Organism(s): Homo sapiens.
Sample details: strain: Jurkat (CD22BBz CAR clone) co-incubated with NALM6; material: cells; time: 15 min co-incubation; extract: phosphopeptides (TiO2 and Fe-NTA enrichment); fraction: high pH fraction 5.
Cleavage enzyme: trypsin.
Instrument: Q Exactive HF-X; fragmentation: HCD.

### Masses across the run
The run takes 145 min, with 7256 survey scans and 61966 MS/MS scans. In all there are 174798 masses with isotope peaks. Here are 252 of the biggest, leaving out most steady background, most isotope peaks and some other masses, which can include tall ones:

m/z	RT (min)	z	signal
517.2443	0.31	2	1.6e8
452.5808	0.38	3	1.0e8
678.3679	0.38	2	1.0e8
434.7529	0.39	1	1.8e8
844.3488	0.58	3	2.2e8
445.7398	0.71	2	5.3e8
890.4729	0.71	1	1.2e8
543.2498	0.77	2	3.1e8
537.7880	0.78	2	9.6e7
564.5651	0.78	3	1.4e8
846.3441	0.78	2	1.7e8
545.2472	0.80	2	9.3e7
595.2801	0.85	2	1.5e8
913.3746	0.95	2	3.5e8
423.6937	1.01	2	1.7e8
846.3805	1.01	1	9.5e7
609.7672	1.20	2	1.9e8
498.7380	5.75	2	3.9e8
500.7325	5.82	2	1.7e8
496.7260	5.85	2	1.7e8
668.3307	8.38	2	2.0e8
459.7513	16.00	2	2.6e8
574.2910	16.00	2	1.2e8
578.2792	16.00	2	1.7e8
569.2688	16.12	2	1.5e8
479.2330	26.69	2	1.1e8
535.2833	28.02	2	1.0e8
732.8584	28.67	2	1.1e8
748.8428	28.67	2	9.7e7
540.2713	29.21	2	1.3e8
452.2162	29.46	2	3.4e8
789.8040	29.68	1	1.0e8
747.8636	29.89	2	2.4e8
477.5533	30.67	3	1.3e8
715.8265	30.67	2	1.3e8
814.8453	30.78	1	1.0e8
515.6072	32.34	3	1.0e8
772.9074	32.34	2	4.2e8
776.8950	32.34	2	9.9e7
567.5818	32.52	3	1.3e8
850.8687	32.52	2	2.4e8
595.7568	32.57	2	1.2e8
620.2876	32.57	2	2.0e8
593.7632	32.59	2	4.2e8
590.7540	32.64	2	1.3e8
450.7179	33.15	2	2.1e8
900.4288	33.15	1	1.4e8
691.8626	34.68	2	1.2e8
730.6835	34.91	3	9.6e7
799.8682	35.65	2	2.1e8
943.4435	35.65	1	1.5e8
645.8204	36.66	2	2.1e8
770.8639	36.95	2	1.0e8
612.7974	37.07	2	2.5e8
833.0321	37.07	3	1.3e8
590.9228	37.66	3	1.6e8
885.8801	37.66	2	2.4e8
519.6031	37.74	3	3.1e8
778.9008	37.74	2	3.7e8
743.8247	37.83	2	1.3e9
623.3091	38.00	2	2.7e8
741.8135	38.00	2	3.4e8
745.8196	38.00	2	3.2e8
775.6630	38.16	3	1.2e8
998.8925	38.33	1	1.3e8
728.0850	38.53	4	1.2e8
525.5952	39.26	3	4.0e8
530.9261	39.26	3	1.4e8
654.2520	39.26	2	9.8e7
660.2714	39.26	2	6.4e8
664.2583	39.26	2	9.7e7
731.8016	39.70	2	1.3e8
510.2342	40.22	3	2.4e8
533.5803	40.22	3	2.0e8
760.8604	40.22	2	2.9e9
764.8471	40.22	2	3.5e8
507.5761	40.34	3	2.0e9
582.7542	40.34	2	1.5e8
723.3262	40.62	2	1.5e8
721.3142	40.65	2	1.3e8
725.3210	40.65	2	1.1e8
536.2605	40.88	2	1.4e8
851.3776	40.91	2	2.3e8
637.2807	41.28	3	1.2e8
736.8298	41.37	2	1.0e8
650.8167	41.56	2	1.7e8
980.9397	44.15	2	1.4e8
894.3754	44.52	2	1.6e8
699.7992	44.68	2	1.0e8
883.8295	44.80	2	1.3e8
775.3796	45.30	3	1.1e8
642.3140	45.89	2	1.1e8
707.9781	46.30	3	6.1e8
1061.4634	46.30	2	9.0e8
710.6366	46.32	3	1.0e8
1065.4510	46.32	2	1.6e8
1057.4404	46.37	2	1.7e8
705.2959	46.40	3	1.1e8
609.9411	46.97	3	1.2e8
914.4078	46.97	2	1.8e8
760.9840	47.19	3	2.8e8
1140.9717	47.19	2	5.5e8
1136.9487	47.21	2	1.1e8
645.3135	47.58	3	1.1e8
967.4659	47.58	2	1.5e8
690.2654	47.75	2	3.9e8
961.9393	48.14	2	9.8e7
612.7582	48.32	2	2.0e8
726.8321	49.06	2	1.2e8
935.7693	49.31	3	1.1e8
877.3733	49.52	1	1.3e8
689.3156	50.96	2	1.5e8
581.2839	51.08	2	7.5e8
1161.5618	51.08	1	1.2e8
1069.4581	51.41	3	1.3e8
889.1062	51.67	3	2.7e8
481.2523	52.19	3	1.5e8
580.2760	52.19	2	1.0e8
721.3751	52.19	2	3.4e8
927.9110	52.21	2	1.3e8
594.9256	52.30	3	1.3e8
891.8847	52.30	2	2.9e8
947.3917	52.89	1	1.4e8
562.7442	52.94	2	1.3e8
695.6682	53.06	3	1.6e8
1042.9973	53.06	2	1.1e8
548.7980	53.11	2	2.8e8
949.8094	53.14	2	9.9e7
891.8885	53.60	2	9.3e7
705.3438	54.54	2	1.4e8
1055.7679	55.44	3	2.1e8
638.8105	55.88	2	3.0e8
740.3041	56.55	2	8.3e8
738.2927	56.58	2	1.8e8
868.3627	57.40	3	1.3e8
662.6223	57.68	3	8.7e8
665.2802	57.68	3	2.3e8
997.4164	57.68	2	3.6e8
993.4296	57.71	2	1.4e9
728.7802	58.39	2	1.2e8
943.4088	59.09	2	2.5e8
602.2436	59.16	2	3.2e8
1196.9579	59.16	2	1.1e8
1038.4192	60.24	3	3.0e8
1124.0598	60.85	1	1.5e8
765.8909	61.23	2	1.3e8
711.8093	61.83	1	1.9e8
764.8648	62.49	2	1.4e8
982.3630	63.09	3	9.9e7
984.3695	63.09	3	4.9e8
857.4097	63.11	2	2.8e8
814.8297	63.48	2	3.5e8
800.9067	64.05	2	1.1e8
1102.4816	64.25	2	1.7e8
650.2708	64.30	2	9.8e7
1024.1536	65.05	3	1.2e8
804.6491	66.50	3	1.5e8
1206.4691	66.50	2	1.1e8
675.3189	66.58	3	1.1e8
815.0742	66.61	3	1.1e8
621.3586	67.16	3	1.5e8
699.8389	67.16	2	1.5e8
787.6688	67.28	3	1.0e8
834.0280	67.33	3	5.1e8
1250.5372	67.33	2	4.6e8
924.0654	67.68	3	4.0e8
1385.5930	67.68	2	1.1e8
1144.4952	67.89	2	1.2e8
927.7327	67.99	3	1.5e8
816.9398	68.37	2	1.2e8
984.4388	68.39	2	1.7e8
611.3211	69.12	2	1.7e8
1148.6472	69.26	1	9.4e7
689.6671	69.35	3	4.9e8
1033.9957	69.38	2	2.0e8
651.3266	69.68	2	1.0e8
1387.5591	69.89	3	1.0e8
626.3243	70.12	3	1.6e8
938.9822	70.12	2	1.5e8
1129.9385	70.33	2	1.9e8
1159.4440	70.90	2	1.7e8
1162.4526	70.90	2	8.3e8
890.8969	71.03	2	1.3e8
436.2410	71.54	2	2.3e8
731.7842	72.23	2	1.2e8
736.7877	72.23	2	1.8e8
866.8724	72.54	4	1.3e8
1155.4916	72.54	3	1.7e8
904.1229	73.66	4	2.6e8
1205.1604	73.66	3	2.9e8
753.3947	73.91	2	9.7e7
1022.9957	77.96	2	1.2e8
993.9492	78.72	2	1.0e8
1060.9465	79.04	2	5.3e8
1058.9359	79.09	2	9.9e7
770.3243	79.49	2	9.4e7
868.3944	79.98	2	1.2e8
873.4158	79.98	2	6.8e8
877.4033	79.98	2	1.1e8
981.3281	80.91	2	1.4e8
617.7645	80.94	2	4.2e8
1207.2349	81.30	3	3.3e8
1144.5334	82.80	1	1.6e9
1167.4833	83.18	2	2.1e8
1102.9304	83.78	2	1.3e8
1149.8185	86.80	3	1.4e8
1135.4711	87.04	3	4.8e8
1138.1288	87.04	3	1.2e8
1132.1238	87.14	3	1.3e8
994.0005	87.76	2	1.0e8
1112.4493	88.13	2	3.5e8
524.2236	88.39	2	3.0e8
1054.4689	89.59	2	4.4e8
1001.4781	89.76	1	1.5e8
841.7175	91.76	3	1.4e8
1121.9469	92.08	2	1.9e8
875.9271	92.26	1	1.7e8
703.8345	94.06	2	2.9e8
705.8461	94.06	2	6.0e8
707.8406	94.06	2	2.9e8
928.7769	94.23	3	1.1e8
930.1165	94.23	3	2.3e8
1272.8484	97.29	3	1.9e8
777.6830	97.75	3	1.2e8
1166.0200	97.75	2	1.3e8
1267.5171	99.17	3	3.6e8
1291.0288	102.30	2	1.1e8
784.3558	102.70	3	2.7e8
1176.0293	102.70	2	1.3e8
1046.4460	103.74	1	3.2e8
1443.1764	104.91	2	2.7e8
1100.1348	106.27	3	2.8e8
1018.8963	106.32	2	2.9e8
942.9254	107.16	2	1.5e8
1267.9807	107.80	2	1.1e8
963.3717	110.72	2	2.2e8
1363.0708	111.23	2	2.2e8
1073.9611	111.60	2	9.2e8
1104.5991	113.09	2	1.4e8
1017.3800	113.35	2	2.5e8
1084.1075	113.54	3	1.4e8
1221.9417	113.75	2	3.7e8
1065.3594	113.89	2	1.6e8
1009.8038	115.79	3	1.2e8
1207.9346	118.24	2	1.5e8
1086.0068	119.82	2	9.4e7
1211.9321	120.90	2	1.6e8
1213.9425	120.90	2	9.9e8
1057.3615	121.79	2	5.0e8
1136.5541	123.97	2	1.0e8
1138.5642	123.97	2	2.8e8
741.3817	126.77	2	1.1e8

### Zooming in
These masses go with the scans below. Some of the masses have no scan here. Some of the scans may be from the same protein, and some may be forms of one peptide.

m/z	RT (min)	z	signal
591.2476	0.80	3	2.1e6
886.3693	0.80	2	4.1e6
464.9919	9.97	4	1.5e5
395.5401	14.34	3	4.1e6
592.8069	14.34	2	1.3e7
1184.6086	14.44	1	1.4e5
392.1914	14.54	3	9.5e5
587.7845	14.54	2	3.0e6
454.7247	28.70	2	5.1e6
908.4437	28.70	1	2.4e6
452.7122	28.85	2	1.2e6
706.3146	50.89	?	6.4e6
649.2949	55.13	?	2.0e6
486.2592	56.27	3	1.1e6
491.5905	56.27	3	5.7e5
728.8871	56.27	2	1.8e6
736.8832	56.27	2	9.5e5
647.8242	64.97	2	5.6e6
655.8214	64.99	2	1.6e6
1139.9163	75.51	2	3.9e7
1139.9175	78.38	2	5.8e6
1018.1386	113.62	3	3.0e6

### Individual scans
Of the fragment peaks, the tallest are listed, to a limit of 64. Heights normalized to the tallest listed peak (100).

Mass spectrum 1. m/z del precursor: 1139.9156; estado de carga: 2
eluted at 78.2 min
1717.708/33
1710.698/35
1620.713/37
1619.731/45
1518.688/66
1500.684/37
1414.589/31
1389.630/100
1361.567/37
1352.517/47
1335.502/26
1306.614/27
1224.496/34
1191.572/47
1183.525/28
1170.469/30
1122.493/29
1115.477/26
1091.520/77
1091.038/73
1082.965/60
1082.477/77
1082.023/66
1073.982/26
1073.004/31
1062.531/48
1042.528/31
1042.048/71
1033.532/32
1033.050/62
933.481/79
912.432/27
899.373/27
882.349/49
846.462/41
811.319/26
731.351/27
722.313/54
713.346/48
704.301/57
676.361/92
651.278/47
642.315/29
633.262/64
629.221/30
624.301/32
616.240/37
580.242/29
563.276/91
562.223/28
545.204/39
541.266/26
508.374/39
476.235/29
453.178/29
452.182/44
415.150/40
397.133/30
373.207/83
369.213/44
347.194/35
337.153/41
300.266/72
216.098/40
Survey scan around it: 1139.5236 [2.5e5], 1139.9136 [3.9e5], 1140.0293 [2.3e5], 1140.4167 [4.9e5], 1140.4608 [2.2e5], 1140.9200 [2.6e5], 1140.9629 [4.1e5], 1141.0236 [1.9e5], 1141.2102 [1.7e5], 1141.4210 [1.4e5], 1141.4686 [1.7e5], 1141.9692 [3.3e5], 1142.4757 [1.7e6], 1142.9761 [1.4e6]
Fragment annotation: 452.182 is b5, 580.242 is b6, 651.278 is b7, 722.313 is b8, 882.349 is b9, 373.207 is y4-H3PO4, 453.178 is y4-H2O, 704.301 is b8-H2O
Candidate: GGSYSQAAC(cam)SDS(ph)AQGSDVS(ph)LTA [low, 45%]; alternatively GGSYSQAAC(cam)S(ph)DSAQGSDVS(ph)LTA [very low, 20%]; alternatively GGSYSQAAC(cam)SDS(ph)AQGSDVSLT(ph)A [very low, 10%]; alternatively GGSYSQAAC(cam)SDSAQGS(ph)DVS(ph)LTA [very low, 5%]
Too few site-determining ions to place the modification firmly.
From: HLA class I histocompatibility antigen, B alpha chain (HLA-B, P01889)

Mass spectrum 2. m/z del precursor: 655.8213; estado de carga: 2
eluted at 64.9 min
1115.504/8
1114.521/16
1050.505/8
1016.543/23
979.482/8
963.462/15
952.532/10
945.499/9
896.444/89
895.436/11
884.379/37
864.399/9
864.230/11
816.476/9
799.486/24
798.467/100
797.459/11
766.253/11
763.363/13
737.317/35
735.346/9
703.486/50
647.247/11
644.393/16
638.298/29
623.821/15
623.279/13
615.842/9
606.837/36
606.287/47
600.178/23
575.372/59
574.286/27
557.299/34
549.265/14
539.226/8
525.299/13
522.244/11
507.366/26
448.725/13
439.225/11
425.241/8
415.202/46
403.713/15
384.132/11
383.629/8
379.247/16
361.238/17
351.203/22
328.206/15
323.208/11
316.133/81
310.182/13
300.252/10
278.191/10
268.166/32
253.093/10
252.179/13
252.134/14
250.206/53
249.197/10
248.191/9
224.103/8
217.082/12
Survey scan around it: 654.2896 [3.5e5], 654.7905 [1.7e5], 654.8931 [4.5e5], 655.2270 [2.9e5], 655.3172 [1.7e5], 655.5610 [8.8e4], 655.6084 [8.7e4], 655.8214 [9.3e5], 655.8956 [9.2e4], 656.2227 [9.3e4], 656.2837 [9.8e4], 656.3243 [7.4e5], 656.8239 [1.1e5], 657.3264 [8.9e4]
Fragment annotation: 250.206 is y2, 379.247 is y3, 575.372 is y5, 896.444 is y8, 448.725 is y8++, 522.244 is y9++, 1114.521 is y10, 606.287 is y11++, 268.166 is b3, 415.202 is b4, 361.238 is y3-H2O, 644.393 is y6-H3PO4, 798.467 is y8-H3PO4, 945.499 is y9-H3PO4, 979.482 is y9-CH4SO, 1016.543 is y10-H3PO4, 557.299 is y11-H3PO4++, 574.286 is y11-CH4SO++, 351.203 is b4-CH4SO, 638.298 is b7-H3PO4, 735.346 is b8-H3PO4, 963.462 is b10-H3PO4, 606.837 is prec-H3PO4++, 623.821 is prec-CH4SO++, 316.133 is internal PAM(ox), 425.241 is internal PVEV, 647.247 is internal PGS(ph)PVE
Candidate: VPAM(ox)PGS(ph)PVEVK(+4) [high, 99%]
From: Protein CBFA2T2 (CBFA2T2, O43439)

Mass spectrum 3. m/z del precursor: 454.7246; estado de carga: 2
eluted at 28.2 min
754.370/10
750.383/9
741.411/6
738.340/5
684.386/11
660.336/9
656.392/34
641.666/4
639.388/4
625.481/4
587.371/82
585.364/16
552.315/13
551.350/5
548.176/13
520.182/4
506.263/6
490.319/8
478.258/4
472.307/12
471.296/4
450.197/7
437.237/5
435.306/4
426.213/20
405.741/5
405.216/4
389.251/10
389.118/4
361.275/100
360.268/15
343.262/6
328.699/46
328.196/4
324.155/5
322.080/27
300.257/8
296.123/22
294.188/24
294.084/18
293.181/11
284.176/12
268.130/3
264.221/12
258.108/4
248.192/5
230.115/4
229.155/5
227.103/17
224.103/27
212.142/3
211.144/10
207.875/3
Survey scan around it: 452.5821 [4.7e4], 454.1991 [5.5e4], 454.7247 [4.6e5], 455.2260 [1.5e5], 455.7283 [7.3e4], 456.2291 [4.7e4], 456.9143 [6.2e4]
Fragment annotation: 264.221 is y2, 361.275 is y3, 490.319 is y4, 587.371 is y5, 294.188 is y5++, 754.370 is y6, 426.213 is y7++, 322.080 is b3, 548.176 is b5, 343.262 is y3-H2O, 472.307 is y4-H2O, 656.392 is y6-H3PO4, 328.699 is y6-H3PO4++, 224.103 is b3-H3PO4, 450.197 is b5-H3PO4, 660.336 is b7-H3PO4, 294.084 is a3, 520.182 is a5, 405.741 is prec-H3PO4++, 211.144 is internal PL, 227.103 is internal PE, 324.155 is internal PEP, 437.237 is internal PEPL
Candidate: GPS(ph)PEPLK(+4) [high, 99%]
From: Centromere protein I (CENPI, Q92674)

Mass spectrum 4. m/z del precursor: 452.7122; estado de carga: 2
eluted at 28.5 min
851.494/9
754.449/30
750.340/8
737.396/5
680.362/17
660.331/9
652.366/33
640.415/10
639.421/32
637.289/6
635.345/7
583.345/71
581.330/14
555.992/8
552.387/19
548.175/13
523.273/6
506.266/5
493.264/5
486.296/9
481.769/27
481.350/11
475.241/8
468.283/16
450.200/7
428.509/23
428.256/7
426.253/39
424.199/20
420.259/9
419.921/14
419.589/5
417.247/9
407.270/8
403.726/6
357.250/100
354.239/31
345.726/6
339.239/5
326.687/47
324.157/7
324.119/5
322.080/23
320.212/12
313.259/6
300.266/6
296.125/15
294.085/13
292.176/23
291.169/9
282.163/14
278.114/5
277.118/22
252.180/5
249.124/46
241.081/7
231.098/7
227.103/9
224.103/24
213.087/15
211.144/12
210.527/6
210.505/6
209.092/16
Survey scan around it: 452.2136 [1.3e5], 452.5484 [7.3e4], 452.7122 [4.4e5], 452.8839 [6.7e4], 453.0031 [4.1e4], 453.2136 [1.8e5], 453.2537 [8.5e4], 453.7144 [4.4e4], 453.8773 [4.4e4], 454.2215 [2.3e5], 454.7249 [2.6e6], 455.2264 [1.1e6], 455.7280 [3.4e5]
Against scan 3, this peptide measures about 4.02 Da lighter. Recurring here: that scan's b3 and b5. Moved by the same mass, divided by the ion's charge: that scan's y3 to 357.250, y4 to 486.296, y5 to 583.345, y5++ to 292.176, y6 to 750.340.
Fragment annotation: 357.250 is y3, 486.296 is y4, 583.345 is y5, 292.176 is y5++, 750.340 is y6, 424.199 is y7++, 322.080 is b3, 548.175 is b5, 339.239 is y3-H2O, 468.283 is y4-H2O, 652.366 is y6-H3PO4, 326.687 is y6-H3PO4++, 224.103 is b3-H3PO4, 450.200 is b5-H3PO4, 660.331 is b7-H3PO4, 294.085 is a3, 403.726 is prec-H3PO4++, 209.092 is internal PE-H2O, 211.144 is internal PL, 227.103 is internal PE, 324.157 is internal PEP
Candidate: GPS(ph)PEPLK [high, 99%]
From: Centromere protein I (CENPI, Q92674)

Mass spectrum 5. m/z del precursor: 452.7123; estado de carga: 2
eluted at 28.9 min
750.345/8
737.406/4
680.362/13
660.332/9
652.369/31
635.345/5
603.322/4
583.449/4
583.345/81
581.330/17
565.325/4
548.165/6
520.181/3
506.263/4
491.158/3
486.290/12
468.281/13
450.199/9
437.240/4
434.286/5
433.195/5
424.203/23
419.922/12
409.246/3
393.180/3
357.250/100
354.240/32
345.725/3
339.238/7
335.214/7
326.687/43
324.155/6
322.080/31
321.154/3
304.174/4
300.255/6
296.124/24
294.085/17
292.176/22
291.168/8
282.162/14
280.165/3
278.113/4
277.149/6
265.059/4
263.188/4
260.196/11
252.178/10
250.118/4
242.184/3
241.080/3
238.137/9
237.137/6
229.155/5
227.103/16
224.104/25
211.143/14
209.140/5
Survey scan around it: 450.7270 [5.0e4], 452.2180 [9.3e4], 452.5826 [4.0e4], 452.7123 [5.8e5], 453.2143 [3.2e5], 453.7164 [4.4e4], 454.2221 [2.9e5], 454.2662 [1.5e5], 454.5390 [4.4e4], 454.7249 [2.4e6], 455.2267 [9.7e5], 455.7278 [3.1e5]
The same precursor as scan 4 and at about the same time. Shared peaks include scan 4's b3, y3, y4, y5, y5++, y6 and y7++.
Fragment annotation: 260.196 is y2, 357.250 is y3, 486.290 is y4, 583.345 is y5, 292.176 is y5++, 750.345 is y6, 424.203 is y7++, 322.080 is b3, 242.184 is y2-H2O, 339.238 is y3-H2O, 468.281 is y4-H2O, 652.369 is y6-H3PO4, 326.687 is y6-H3PO4++, 224.104 is b3-H3PO4, 321.154 is b4-H3PO4, 450.199 is b5-H3PO4, 660.332 is b7-H3PO4, 294.085 is a3, 211.143 is internal PL, 227.103 is internal PE, 265.059 is internal PS(ph), 324.155 is internal PEP, 437.240 is internal PEPL, 491.158 is internal PS(ph)PE
Candidate: GPS(ph)PEPLK [high, 99%]
From: Centromere protein I (CENPI, Q92674)

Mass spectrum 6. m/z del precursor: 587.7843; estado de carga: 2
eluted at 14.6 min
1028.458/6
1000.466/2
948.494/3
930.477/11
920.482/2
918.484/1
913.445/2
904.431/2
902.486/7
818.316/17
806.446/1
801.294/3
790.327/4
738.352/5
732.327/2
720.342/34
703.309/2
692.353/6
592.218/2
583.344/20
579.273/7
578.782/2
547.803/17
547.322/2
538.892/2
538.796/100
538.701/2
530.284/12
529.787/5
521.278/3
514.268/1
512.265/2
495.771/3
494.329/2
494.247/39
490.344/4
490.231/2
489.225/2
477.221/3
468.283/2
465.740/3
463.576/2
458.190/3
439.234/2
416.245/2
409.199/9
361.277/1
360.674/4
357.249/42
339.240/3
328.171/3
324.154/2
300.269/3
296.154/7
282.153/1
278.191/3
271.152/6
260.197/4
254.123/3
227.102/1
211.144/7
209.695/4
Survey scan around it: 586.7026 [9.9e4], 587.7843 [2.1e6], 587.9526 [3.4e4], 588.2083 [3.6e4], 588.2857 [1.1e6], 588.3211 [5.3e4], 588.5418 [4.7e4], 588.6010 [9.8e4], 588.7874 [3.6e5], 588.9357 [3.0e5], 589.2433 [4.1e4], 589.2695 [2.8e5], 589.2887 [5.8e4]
Against scan 5, the neutral mass is about 270.14 Da heavier. The peaks in common include that scan's y2, y3 and y5. Moved by the same mass: that scan's b3 to 592.218 (b5 here).
Fragment annotation: 260.197 is y2, 357.249 is y3, 583.344 is y5, 271.152 is b2, 328.171 is b3, 592.218 is b5, 818.316 is b7, 458.190 is b8++, 1028.458 is b9, 339.240 is y3-H2O, 468.283 is y4-H2O, 732.327 is y6-H2O, 806.446 is y8-H3PO4, 254.123 is b2-NH3, 494.247 is b5-H3PO4, 296.154 is b6-H3PO4++, 720.342 is b7-H3PO4, 801.294 is b7-NH3, 360.674 is b7-H3PO4++, 409.199 is b8-H3PO4++, 930.477 is b9-H3PO4, 465.740 is b9-H3PO4++, 790.327 is a7, 1000.466 is a9, 538.796 is prec-H3PO4++, 578.782 is prec-H2O++, 579.273 is prec-NH3++, 211.144 is internal PL, 227.102 is internal PE, 324.154 is internal PEP
Candidate: NRGPS(ph)PEPLK [high, 99%]
From: Centromere protein I (CENPI, Q92674)

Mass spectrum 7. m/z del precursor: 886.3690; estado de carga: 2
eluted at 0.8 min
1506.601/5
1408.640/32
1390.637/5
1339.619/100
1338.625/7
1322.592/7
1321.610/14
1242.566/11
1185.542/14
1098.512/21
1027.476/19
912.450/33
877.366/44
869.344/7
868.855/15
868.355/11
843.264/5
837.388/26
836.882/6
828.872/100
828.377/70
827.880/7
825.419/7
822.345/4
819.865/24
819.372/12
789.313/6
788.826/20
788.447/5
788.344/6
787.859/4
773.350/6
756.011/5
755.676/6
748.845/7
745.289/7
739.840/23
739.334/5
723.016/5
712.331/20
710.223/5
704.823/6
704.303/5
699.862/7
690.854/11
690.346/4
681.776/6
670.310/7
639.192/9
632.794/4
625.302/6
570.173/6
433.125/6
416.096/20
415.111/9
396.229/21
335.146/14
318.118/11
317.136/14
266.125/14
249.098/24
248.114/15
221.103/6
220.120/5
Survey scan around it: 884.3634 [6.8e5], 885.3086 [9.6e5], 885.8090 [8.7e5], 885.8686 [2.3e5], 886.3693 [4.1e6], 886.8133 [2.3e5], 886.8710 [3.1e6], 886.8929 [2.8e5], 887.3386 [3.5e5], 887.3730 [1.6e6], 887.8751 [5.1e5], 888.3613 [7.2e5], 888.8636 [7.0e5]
Fragment annotation: 396.229 is y3, 625.302 is y5, 712.331 is y6, 825.419 is y7, 912.450 is y8, 1027.476 is y9, 1098.512 is y10, 1185.542 is y11, 1242.566 is y12, 1339.619 is y13, 670.310 is y13++, 1506.601 is y14, 822.345 is y15++, 266.125 is b2, 433.125 is b3, 1321.610 is y13-H2O, 1322.592 is y13-NH3, 1408.640 is y14-H3PO4, 704.823 is y14-H3PO4++, 773.350 is y15-H3PO4++, 248.114 is b2-H2O, 249.098 is b2-NH3, 335.146 is b3-H3PO4, 415.111 is b3-H2O, 416.096 is b3-NH3, 570.173 is b5-NH3, 843.264 is b8-NH3, 837.388 is prec-H3PO4++, 877.366 is prec-H2O++
Candidate: QHS(ph)PGSADSLSNDSQR(+6) [high, 99%]
From: Protein CBFA2T2 (CBFA2T2, O43439)

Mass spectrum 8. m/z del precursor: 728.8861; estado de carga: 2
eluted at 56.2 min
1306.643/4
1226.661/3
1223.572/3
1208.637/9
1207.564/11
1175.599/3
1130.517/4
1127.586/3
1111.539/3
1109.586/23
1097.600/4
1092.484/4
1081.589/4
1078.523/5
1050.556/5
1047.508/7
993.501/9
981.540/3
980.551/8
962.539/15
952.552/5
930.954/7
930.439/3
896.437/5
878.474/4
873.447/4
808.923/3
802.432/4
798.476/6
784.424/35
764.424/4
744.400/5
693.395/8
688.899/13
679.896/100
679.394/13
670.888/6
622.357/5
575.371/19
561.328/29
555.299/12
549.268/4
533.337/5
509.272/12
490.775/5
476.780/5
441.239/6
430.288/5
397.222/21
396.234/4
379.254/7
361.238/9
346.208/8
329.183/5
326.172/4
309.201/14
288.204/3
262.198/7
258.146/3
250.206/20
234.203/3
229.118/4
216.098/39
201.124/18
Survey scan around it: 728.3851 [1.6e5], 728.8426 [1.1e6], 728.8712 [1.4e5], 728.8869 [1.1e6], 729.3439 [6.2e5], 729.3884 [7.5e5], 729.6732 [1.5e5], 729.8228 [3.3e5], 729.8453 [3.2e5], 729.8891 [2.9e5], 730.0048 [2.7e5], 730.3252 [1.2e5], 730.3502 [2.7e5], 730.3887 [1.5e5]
Compared with scan 2, this peptide measures about 146.13 Da heavier. Recurring here: that scan's y2, y3, y5 and y8. Shifted by that mass: scan 2's b4 to 561.328 (b5 here).
Fragment annotation: 250.206 is y2, 379.254 is y3, 575.371 is y5, 896.437 is y8, 262.198 is b2, 430.288 is b4, 561.328 is b5, 1078.523 is b10, 1207.564 is b11, 1306.643 is b12, 361.238 is y3-H2O, 798.476 is y8-H3PO4, 1097.600 is y11-H3PO4, 784.424 is b8-H3PO4, 441.239 is b9-H3PO4++, 980.551 is b10-H3PO4, 490.775 is b10-H3PO4++, 1109.586 is b11-H3PO4, 555.299 is b11-H3PO4++, 234.203 is a2, 533.337 is a5, 679.896 is prec-H3PO4++, 201.124 is internal VE-CO, 229.118 is internal VE, 326.172 is internal PVE
Candidate: R(+6)VPAMPGS(ph)PVEVK(+4) [high, 99%]
From: Protein CBFA2T2 (CBFA2T2, O43439)

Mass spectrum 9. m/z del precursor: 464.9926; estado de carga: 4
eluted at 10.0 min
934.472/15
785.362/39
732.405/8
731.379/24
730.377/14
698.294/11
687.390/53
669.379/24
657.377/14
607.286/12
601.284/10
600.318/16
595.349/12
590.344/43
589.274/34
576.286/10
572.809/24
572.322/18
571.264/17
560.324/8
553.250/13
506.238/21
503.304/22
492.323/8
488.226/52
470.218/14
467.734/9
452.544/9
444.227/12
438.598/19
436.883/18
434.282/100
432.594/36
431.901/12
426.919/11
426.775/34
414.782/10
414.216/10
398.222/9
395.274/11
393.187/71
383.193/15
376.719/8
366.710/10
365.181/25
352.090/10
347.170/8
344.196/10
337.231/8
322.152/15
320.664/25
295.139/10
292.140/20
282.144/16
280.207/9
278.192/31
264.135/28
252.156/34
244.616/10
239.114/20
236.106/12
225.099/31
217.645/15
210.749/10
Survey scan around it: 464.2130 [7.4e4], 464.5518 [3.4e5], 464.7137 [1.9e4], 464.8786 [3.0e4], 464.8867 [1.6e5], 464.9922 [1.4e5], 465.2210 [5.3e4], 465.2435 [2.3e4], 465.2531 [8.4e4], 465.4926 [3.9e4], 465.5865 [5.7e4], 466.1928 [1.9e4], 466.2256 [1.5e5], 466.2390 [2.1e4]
Fragment annotation: 395.274 is y3, 595.349 is y5, 732.405 is y6, 366.710 is y6++, 934.472 is y8, 467.734 is y8++, 572.809 is y10++, 239.114 is b2, 576.286 is b5, 488.226 is b13+++
Candidate: THVTHHPISDHEATLR(+6) [low, 40%]; alternatively THVTHHPLSDHEATLR(+6) [low, 40%]
Mass alone cannot separate the I and L versions.
From: HLA class I histocompatibility antigen, B alpha chain (HLA-B, P01889) (or a close relative), if the peptide is right

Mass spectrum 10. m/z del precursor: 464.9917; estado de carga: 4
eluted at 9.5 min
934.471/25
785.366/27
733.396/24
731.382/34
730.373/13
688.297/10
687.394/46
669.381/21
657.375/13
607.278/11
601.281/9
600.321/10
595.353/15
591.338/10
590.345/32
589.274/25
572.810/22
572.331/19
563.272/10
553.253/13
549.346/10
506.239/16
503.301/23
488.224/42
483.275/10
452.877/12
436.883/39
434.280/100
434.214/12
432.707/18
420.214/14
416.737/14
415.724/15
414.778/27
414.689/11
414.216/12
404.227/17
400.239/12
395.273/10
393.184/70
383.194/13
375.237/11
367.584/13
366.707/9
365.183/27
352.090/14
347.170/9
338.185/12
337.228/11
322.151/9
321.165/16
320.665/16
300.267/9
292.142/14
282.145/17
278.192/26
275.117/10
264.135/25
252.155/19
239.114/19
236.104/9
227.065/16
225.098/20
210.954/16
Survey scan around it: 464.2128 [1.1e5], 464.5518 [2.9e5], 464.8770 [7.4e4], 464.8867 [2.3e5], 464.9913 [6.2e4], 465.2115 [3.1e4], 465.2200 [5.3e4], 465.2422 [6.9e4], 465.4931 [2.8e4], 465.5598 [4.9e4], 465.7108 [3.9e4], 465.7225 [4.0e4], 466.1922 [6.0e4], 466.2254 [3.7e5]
Fragment annotation: 395.273 is y3, 595.353 is y5, 366.707 is y6++, 934.471 is y8, 572.810 is y10++, 239.114 is b2, 338.185 is b3, 563.272 is b10++, 488.224 is b13+++
Candidate: THVTHHPISDHEATLR(+6) [very low, 35%]; alternatively THVTHHPLSDHEATLR(+6) [very low, 35%]
Mass alone cannot separate the I and L versions.
From: HLA class I histocompatibility antigen, B alpha chain (HLA-B, P01889) (or a close relative), if the peptide is right

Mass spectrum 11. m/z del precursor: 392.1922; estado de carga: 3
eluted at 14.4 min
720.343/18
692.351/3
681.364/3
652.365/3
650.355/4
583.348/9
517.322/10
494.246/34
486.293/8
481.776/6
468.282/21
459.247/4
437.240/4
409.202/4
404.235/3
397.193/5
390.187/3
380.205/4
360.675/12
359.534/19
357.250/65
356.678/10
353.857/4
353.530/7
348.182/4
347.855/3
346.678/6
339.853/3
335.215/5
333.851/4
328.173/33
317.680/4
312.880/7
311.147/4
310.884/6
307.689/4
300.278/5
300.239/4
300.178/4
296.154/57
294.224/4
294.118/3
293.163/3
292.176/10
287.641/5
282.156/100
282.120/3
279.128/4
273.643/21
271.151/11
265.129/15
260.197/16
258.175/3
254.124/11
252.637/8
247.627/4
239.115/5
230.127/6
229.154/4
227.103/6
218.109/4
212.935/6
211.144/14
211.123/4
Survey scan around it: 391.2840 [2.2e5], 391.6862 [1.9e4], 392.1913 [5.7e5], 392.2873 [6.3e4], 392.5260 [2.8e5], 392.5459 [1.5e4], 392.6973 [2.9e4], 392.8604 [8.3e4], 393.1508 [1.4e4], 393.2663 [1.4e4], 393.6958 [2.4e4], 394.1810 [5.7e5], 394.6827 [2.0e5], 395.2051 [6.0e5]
The same neutral mass as scan 6, at another charge and at about the same time. Shared peaks include that scan's b2, b3, y2, y3 and y5.
Fragment annotation: 260.197 is y2, 357.250 is y3, 486.293 is y4, 583.348 is y5, 292.176 is y5++, 271.151 is b2, 328.173 is b3, 468.282 is y4-H2O, 652.365 is y6-H3PO4, 481.776 is y9-H3PO4++, 254.124 is b2-NH3, 311.147 is b3-NH3, 494.246 is b5-H3PO4, 247.627 is b5-H3PO4++, 296.154 is b6-H3PO4++, 720.343 is b7-H3PO4, 360.675 is b7-H3PO4++, 409.202 is b8-H3PO4++, 300.178 is a3, 359.534 is prec-H3PO4+++, 211.144 is internal PL, 227.103 is internal PE, 437.240 is internal PEPL
Candidate: NRGPS(ph)PEPLK [high, 99%]
From: Centromere protein I (CENPI, Q92674)

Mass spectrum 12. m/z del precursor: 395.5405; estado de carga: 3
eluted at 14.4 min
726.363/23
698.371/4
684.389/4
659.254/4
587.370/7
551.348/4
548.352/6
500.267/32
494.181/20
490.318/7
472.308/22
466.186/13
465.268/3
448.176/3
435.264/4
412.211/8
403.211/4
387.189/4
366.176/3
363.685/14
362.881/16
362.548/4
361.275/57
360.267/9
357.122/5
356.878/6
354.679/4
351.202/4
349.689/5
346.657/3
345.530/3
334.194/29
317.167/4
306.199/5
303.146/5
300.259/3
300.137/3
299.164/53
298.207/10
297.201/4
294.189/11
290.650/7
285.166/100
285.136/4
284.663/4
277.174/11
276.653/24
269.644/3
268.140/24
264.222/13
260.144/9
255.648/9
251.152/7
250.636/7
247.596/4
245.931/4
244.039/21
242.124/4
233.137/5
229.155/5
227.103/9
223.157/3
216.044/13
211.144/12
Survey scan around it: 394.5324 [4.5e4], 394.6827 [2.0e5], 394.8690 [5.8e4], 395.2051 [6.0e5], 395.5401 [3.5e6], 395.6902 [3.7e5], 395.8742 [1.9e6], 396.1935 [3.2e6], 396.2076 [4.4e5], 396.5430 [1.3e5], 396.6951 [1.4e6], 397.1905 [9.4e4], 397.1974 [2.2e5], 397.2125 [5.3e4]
Relative to scan 3, the neutral mass is about 276.17 Da heavier. The peaks in common include scan 3's y2, y3, y4, y5 and y5++.
Fragment annotation: 264.222 is y2, 361.275 is y3, 490.318 is y4, 587.370 is y5, 294.189 is y5++, 277.174 is b2, 334.194 is b3, 472.308 is y4-H2O, 260.144 is b2-NH3, 317.167 is b3-NH3, 500.267 is b5-H3PO4, 250.636 is b5-H3PO4++, 299.164 is b6-H3PO4++, 726.363 is b7-H3PO4, 363.685 is b7-H3PO4++, 412.211 is b8-H3PO4++, 306.199 is a3, 362.881 is prec-H3PO4+++, 211.144 is internal PL, 227.103 is internal PE
Candidate: NR(+6)GPS(ph)PEPLK(+4) [high, 99%]
From: Centromere protein I (CENPI, Q92674)

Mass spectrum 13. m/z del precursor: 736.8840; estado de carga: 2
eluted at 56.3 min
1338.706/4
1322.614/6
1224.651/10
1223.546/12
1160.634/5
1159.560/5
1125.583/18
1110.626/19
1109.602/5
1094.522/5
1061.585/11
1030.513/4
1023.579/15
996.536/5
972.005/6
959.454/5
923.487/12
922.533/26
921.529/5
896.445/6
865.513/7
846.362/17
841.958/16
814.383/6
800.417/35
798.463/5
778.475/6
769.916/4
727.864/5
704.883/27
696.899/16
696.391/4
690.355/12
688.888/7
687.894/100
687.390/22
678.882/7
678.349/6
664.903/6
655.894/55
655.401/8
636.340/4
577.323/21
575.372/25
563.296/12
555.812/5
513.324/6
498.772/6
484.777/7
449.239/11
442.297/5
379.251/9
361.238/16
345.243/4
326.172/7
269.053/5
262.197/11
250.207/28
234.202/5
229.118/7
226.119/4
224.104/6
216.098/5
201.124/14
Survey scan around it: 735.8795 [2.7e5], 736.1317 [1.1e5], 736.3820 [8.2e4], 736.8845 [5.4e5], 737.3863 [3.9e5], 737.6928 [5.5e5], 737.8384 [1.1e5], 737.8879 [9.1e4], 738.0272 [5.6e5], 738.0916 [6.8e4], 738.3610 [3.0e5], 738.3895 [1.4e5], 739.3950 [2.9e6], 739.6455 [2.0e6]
Relative to scan 8, this peptide measures about 16.00 Da heavier. Shared peaks include scan 8's b2, y2, y3, y5 and y8. Moved by the same mass: scan 8's b5 to 577.323, b10 to 1094.522.
Fragment annotation: 250.207 is y2, 379.251 is y3, 575.372 is y5, 896.445 is y8, 262.197 is b2, 577.323 is b5, 1094.522 is b10, 361.238 is y3-H2O, 798.463 is y8-H3PO4, 513.324 is b5-CH4SO, 800.417 is b8-H3PO4, 449.239 is b9-H3PO4++, 996.536 is b10-H3PO4, 1030.513 is b10-CH4SO, 498.772 is b10-H3PO4++, 1125.583 is b11-H3PO4, 1159.560 is b11-CH4SO, 563.296 is b11-H3PO4++, 1224.651 is b12-H3PO4, 234.202 is a2, 687.894 is prec-H3PO4++, 704.883 is prec-CH4SO++, 201.124 is internal VE-CO, 229.118 is internal VE, 326.172 is internal PVE
Candidate: R(+6)VPAM(ox)PGS(ph)PVEVK(+4) [high, 99%]
From: Protein CBFA2T2 (CBFA2T2, O43439)

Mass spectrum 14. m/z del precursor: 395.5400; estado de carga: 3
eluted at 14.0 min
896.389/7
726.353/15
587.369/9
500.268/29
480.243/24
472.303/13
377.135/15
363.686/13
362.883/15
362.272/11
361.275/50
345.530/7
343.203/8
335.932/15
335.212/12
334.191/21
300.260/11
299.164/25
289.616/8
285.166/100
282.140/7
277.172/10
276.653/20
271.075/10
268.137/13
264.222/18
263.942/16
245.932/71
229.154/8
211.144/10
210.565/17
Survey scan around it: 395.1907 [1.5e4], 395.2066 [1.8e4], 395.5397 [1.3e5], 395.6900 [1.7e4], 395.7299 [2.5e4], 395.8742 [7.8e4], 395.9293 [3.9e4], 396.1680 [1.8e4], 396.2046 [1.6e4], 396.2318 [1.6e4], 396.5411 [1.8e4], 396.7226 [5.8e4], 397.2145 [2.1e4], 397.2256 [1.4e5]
The same precursor as scan 12 and at about the same time. Shared peaks include that scan's b2, b3, y2, y3 and y5.
Fragment annotation: 264.222 is y2, 361.275 is y3, 587.369 is y5, 277.172 is b2, 334.191 is b3, 472.303 is y4-H2O, 500.268 is b5-H3PO4, 299.164 is b6-H3PO4++, 726.353 is b7-H3PO4, 363.686 is b7-H3PO4++, 362.883 is prec-H3PO4+++
Candidate: NR(+6)GPS(ph)PEPLK(+4) [high, 99%]
From: Centromere protein I (CENPI, Q92674)

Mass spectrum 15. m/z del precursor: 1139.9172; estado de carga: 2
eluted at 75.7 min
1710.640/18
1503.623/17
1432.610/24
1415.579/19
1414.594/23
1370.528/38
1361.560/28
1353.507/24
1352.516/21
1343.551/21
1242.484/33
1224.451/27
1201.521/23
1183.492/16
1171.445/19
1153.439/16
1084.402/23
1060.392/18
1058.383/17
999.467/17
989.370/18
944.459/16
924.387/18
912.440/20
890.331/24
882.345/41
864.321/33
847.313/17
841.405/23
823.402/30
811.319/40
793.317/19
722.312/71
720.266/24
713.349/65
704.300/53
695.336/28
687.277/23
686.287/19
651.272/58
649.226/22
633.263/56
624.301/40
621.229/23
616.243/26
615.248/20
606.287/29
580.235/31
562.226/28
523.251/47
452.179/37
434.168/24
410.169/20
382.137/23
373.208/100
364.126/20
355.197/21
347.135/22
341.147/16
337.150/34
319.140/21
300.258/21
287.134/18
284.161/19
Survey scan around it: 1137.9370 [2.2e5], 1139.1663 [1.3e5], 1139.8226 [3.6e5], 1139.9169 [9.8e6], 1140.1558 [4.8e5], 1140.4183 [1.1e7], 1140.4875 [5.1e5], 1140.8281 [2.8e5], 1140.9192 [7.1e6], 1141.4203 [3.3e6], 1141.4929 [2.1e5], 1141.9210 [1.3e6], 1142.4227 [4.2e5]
Fragment annotation: 452.179 is b5, 580.235 is b6, 651.272 is b7, 722.312 is b8, 882.345 is b9, 1084.402 is b11, 1171.445 is b12, 1242.484 is b13, 1370.528 is b14, 373.208 is y4-H3PO4, 811.319 is y8-H3PO4, 347.135 is b4-H2O, 434.168 is b5-H2O, 562.226 is b6-H2O, 633.263 is b7-H2O, 704.300 is b8-H2O, 864.321 is b9-H2O, 1153.439 is b12-H2O, 1224.451 is b13-H2O, 1352.516 is b14-H2O, 1353.507 is b14-NH3, 1710.640 is b18-H3PO4, 287.134 is internal SQA, 364.126 is internal S(ph)LT-H2O, 382.137 is internal S(ph)LT
Candidate: GGSYSQAAC(cam)SDSAQGS(ph)DVS(ph)LTA [medium, 75%]; alternatively GGSYSQAAC(cam)SDSAQGS(ph)DVSLT(ph)A [very low, 10%]
Too few site-determining ions to place the modification firmly.
From: HLA class I histocompatibility antigen, B alpha chain (HLA-B, P01889)

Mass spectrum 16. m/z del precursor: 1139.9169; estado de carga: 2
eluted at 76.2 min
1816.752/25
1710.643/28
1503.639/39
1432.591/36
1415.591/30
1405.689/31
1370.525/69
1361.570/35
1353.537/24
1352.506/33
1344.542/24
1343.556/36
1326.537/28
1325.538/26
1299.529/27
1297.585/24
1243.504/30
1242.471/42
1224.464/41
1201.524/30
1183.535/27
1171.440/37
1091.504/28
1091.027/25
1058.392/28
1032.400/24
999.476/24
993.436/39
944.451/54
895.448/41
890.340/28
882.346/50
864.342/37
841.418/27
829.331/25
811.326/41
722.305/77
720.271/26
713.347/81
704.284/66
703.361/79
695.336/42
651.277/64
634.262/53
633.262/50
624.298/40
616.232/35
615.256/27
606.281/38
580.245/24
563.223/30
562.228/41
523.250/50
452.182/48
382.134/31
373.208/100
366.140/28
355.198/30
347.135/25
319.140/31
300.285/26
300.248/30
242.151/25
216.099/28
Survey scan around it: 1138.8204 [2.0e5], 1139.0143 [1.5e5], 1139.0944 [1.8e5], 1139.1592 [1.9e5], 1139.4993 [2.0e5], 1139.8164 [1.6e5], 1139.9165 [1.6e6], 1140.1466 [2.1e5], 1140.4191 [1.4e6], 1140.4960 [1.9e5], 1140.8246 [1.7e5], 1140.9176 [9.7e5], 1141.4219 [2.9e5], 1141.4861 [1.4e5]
Fragment annotation: 452.182 is b5, 580.245 is b6, 651.277 is b7, 722.305 is b8, 882.346 is b9, 1171.440 is b12, 1242.471 is b13, 1370.525 is b14, 373.208 is y4-H3PO4, 811.326 is y8-H3PO4, 1299.529 is y13-H3PO4, 1816.752 is y18-H3PO4, 347.135 is b4-H2O, 562.228 is b6-H2O, 563.223 is b6-NH3, 633.262 is b7-H2O, 634.262 is b7-NH3, 864.342 is b9-H2O, 1224.464 is b13-H2O, 1352.506 is b14-H2O, 1710.643 is b18-H3PO4
Candidate: GGSYSQAAC(cam)SDSAQGS(ph)DVS(ph)LTA [medium, 80%]; alternatively GGSYSQAAC(cam)SDSAQGS(ph)DVSLT(ph)A [very low, 10%]
Too few site-determining ions to place the modification firmly.
From: HLA class I histocompatibility antigen, B alpha chain (HLA-B, P01889)

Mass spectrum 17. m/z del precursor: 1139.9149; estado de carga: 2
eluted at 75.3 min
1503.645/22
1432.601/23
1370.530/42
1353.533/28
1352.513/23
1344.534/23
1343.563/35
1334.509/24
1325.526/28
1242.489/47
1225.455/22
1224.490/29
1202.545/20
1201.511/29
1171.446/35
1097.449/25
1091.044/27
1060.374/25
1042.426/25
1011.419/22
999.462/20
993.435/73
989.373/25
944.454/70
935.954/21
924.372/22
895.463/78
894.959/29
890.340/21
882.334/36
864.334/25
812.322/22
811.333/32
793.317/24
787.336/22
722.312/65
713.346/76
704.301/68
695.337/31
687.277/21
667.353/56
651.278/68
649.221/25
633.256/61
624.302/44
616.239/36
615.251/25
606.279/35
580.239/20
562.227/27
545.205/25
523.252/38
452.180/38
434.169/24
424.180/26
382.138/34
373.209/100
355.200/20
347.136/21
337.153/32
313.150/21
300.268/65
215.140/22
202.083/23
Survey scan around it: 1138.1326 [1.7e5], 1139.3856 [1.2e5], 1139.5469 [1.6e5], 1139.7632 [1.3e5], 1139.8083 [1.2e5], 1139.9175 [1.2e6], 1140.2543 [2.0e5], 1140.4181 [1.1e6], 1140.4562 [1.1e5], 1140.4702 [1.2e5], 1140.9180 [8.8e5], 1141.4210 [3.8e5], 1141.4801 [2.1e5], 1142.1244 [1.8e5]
Fragment annotation: 202.083 is b3, 452.180 is b5, 580.239 is b6, 651.278 is b7, 722.312 is b8, 882.334 is b9, 1171.446 is b12, 1242.489 is b13, 1370.530 is b14, 373.209 is y4-H3PO4, 811.333 is y8-H3PO4, 1097.449 is y11-H3PO4, 347.136 is b4-H2O, 434.169 is b5-H2O, 562.227 is b6-H2O, 633.256 is b7-H2O, 704.301 is b8-H2O, 864.334 is b9-H2O, 1225.455 is b13-NH3, 1352.513 is b14-H2O, 382.138 is internal S(ph)LT
Candidate: GGSYSQAAC(cam)SDSAQGS(ph)DVS(ph)LTA [fairly high, 90%]; alternatively GGSYSQAAC(cam)SDSAQGS(ph)DVSLT(ph)A [very low, 10%]
Too few site-determining ions to place the modification firmly.
From: HLA class I histocompatibility antigen, B alpha chain (HLA-B, P01889)

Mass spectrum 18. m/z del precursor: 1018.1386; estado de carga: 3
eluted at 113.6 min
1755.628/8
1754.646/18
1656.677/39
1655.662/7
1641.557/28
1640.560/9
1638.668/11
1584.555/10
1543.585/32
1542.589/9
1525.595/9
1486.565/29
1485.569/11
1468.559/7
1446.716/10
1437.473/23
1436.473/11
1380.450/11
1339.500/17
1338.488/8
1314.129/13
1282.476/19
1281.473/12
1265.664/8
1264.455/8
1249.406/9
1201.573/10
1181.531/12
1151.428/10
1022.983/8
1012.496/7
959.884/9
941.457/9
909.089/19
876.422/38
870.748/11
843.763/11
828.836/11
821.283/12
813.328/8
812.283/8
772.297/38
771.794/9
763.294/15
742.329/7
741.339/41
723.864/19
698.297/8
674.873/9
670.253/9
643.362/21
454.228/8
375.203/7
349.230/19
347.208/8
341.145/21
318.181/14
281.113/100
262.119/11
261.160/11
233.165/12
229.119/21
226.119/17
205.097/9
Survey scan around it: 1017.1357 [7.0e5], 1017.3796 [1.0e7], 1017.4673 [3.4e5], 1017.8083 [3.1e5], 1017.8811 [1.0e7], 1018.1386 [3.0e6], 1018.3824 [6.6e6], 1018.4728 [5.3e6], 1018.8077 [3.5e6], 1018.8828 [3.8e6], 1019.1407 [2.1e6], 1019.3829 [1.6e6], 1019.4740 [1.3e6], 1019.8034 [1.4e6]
Fragment annotation: 349.230 is y3, 741.339 is y6, 941.457 is y8, 1012.496 is y9, 1446.716 is y13, 723.864 is y13++, 229.119 is b2, 643.362 is y6-H3PO4, 674.873 is y13-H3PO4++, 1201.573 is y22-H3PO4++, 1314.129 is y24-H3PO4++
Candidate: IDVPQDLEDDLTAT(ph)PLSHATVPQS(ph)PAR(+6) [medium, 75%]; alternatively IDVPQDLEDDLT(ph)ATPLSHATVPQS(ph)PAR(+6) [very low, 15%]
Too few site-determining ions to place the modification firmly.
From: SNF-related serine/threonine-protein kinase (SNRK, Q9NRH2)

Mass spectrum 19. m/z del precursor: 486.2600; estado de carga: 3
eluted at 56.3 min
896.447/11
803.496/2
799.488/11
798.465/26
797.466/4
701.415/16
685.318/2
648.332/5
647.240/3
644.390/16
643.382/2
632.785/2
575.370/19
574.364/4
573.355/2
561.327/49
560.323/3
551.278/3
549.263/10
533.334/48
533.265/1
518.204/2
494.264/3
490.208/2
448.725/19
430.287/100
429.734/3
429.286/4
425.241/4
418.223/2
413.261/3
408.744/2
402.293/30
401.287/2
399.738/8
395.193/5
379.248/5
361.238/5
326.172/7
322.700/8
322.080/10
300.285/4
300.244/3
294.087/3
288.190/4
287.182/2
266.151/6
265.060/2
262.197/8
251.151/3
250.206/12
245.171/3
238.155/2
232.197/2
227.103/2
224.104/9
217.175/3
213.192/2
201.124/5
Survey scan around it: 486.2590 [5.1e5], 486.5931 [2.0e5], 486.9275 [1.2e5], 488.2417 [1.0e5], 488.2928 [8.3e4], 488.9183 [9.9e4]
Same neutral mass as scan 8, at another charge and at about the same time. Shared peaks include that scan's b2, b4, b5, y2, y3, y5 and y8.
Fragment annotation: 250.206 is y2, 379.248 is y3, 575.370 is y5, 288.190 is y5++, 896.447 is y8, 448.725 is y8++, 262.197 is b2, 430.287 is b4, 561.327 is b5, 232.197 is y2-H2O, 361.238 is y3-H2O, 644.390 is y6-H3PO4, 322.700 is y6-H3PO4++, 701.415 is y7-H3PO4, 798.465 is y8-H3PO4, 399.738 is y8-H3PO4++, 245.171 is b2-NH3, 413.261 is b4-NH3, 402.293 is a4, 533.334 is a5, 265.060 is internal S(ph)P, 322.080 is internal PGS(ph), 326.172 is internal PVE, 425.241 is internal PVEV, 518.204 is internal PGS(ph)PV, 647.240 is internal PGS(ph)PVE
Candidate: R(+6)VPAMPGS(ph)PVEVK(+4) [high, 99%]
From: Protein CBFA2T2 (CBFA2T2, O43439)

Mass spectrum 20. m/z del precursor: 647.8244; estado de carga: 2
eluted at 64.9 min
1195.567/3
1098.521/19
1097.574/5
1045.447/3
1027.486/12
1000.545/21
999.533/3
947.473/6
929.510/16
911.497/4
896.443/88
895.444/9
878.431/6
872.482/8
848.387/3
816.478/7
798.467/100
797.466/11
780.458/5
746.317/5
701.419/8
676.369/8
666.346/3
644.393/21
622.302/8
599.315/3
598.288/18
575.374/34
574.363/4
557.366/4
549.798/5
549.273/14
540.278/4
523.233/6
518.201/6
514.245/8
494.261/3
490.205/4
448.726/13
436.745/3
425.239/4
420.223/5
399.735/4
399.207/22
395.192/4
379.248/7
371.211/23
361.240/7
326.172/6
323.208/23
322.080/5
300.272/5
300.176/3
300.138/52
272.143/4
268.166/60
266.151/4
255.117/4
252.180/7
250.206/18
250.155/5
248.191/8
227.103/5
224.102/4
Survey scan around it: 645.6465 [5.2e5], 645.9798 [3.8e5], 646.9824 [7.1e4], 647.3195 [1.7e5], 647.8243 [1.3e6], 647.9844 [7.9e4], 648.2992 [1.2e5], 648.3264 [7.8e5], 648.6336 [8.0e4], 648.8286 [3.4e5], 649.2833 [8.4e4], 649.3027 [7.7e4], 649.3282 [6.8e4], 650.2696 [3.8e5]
Against scan 2, the neutral mass is about 15.99 Da lighter. The peaks in common include scan 2's b3, y2, y3, y5, y8 and y8++. Shifted by that mass, divided by the ion's charge: scan 2's b4 to 399.207, y9++ to 514.245, y10 to 1098.521, y11++ to 598.288.
Fragment annotation: 250.206 is y2, 379.248 is y3, 575.374 is y5, 896.443 is y8, 448.726 is y8++, 1027.486 is y9, 514.245 is y9++, 1098.521 is y10, 1195.567 is y11, 598.288 is y11++, 268.166 is b3, 399.207 is b4, 1045.447 is b10, 361.240 is y3-H2O, 644.393 is y6-H3PO4, 701.419 is y7-H3PO4, 798.467 is y8-H3PO4, 878.431 is y8-H2O, 399.735 is y8-H3PO4++, 929.510 is y9-H3PO4, 1000.545 is y10-H3PO4, 250.155 is b3-H2O, 622.302 is b7-H3PO4, 947.473 is b10-H3PO4, 371.211 is a4, 300.138 is internal PAM, 322.080 is internal PGS(ph), 326.172 is internal PVE, 425.239 is internal PVEV, 518.201 is internal PGS(ph)PV
Candidate: VPAMPGS(ph)PVEVK(+4) [high, 99%]
From: Protein CBFA2T2 (CBFA2T2, O43439)

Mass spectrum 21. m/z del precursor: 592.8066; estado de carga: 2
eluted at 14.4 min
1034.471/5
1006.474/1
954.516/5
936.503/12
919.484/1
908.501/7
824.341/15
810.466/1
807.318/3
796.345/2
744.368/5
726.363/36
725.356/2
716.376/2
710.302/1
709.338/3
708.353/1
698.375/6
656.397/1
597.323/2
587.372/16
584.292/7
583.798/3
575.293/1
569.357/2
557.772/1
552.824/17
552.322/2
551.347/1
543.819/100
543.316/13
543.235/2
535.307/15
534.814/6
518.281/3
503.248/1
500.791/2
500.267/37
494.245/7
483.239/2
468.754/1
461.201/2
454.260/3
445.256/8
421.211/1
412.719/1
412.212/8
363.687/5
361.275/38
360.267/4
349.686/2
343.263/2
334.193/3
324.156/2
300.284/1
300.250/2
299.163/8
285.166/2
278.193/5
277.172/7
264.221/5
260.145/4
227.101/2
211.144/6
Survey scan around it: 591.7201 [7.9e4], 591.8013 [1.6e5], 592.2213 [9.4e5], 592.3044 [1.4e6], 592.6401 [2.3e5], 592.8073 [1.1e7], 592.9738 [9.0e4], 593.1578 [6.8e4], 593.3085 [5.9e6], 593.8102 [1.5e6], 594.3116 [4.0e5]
The same neutral mass as scan 14, in a different charge state and at about the same time. Shared peaks include that scan's b2, b3, y2, y3 and y5.
Fragment annotation: 264.221 is y2, 361.275 is y3, 587.372 is y5, 277.172 is b2, 334.193 is b3, 824.341 is b7, 461.201 is b8++, 1034.471 is b9, 343.263 is y3-H2O, 569.357 is y5-H2O, 656.397 is y6-H3PO4, 810.466 is y8-H3PO4, 260.145 is b2-NH3, 500.267 is b5-H3PO4, 597.323 is b6-H3PO4, 299.163 is b6-H3PO4++, 726.363 is b7-H3PO4, 807.318 is b7-NH3, 363.687 is b7-H3PO4++, 412.212 is b8-H3PO4++, 936.503 is b9-H3PO4, 468.754 is b9-H3PO4++, 796.345 is a7, 543.819 is prec-H3PO4++, 583.798 is prec-H2O++, 584.292 is prec-NH3++, 211.144 is internal PL, 227.101 is internal PE, 324.156 is internal PEP
Candidate: NR(+6)GPS(ph)PEPLK(+4) [high, 99%]
From: Centromere protein I (CENPI, Q92674)

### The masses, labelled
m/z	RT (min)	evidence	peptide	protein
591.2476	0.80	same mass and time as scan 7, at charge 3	QHS(ph)PGSADSLSNDSQR(+6)	CBFA2T2
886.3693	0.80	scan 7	QHS(ph)PGSADSLSNDSQR(+6)	CBFA2T2
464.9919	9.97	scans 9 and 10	THVTHHPISDHEATLR(+6) (only a guess)	HLA-B (or a close relative), if the peptide is right
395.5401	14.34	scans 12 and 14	NR(+6)GPS(ph)PEPLK(+4)	CENPI
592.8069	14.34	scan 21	NR(+6)GPS(ph)PEPLK(+4)	CENPI
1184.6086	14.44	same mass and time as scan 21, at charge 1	NR(+6)GPS(ph)PEPLK(+4)	CENPI
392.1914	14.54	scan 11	NRGPS(ph)PEPLK	CENPI
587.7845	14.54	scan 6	NRGPS(ph)PEPLK	CENPI
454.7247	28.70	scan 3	GPS(ph)PEPLK(+4)	CENPI
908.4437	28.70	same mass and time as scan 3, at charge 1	GPS(ph)PEPLK(+4)	CENPI
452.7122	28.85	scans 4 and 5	GPS(ph)PEPLK	CENPI
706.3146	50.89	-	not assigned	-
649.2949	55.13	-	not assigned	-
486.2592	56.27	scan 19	R(+6)VPAMPGS(ph)PVEVK(+4)	CBFA2T2
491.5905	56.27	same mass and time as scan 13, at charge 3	R(+6)VPAM(ox)PGS(ph)PVEVK(+4)	CBFA2T2
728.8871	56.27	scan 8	R(+6)VPAMPGS(ph)PVEVK(+4)	CBFA2T2
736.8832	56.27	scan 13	R(+6)VPAM(ox)PGS(ph)PVEVK(+4)	CBFA2T2
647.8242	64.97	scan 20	VPAMPGS(ph)PVEVK(+4)	CBFA2T2
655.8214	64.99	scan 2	VPAM(ox)PGS(ph)PVEVK(+4)	CBFA2T2
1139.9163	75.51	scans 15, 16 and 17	GGSYSQAAC(cam)SDSAQGS(ph)DVS(ph)LTA (site uncertain)	HLA-B
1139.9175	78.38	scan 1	GGSYSQAAC(cam)SDS(ph)AQGSDVS(ph)LTA (site uncertain)	HLA-B
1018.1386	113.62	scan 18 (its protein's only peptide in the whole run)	IDVPQDLEDDLTAT(ph)PLSHATVPQS(ph)PAR(+6) (site uncertain)	SNRK (rests on one peptide)

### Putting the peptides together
- Scans 2, 7, 8, 13, 19 and 20: 3 peptides of Protein CBFA2T2 (CBFA2T2, O43439). These scans cover residues 26-38 and 407-422 of its 604 residues.
- Scans 3, 4, 5, 6, 11, 12, 14 and 21: 2 peptides of Centromere protein I (CENPI, Q92674). These scans cover residues 280-289 of its 756 residues.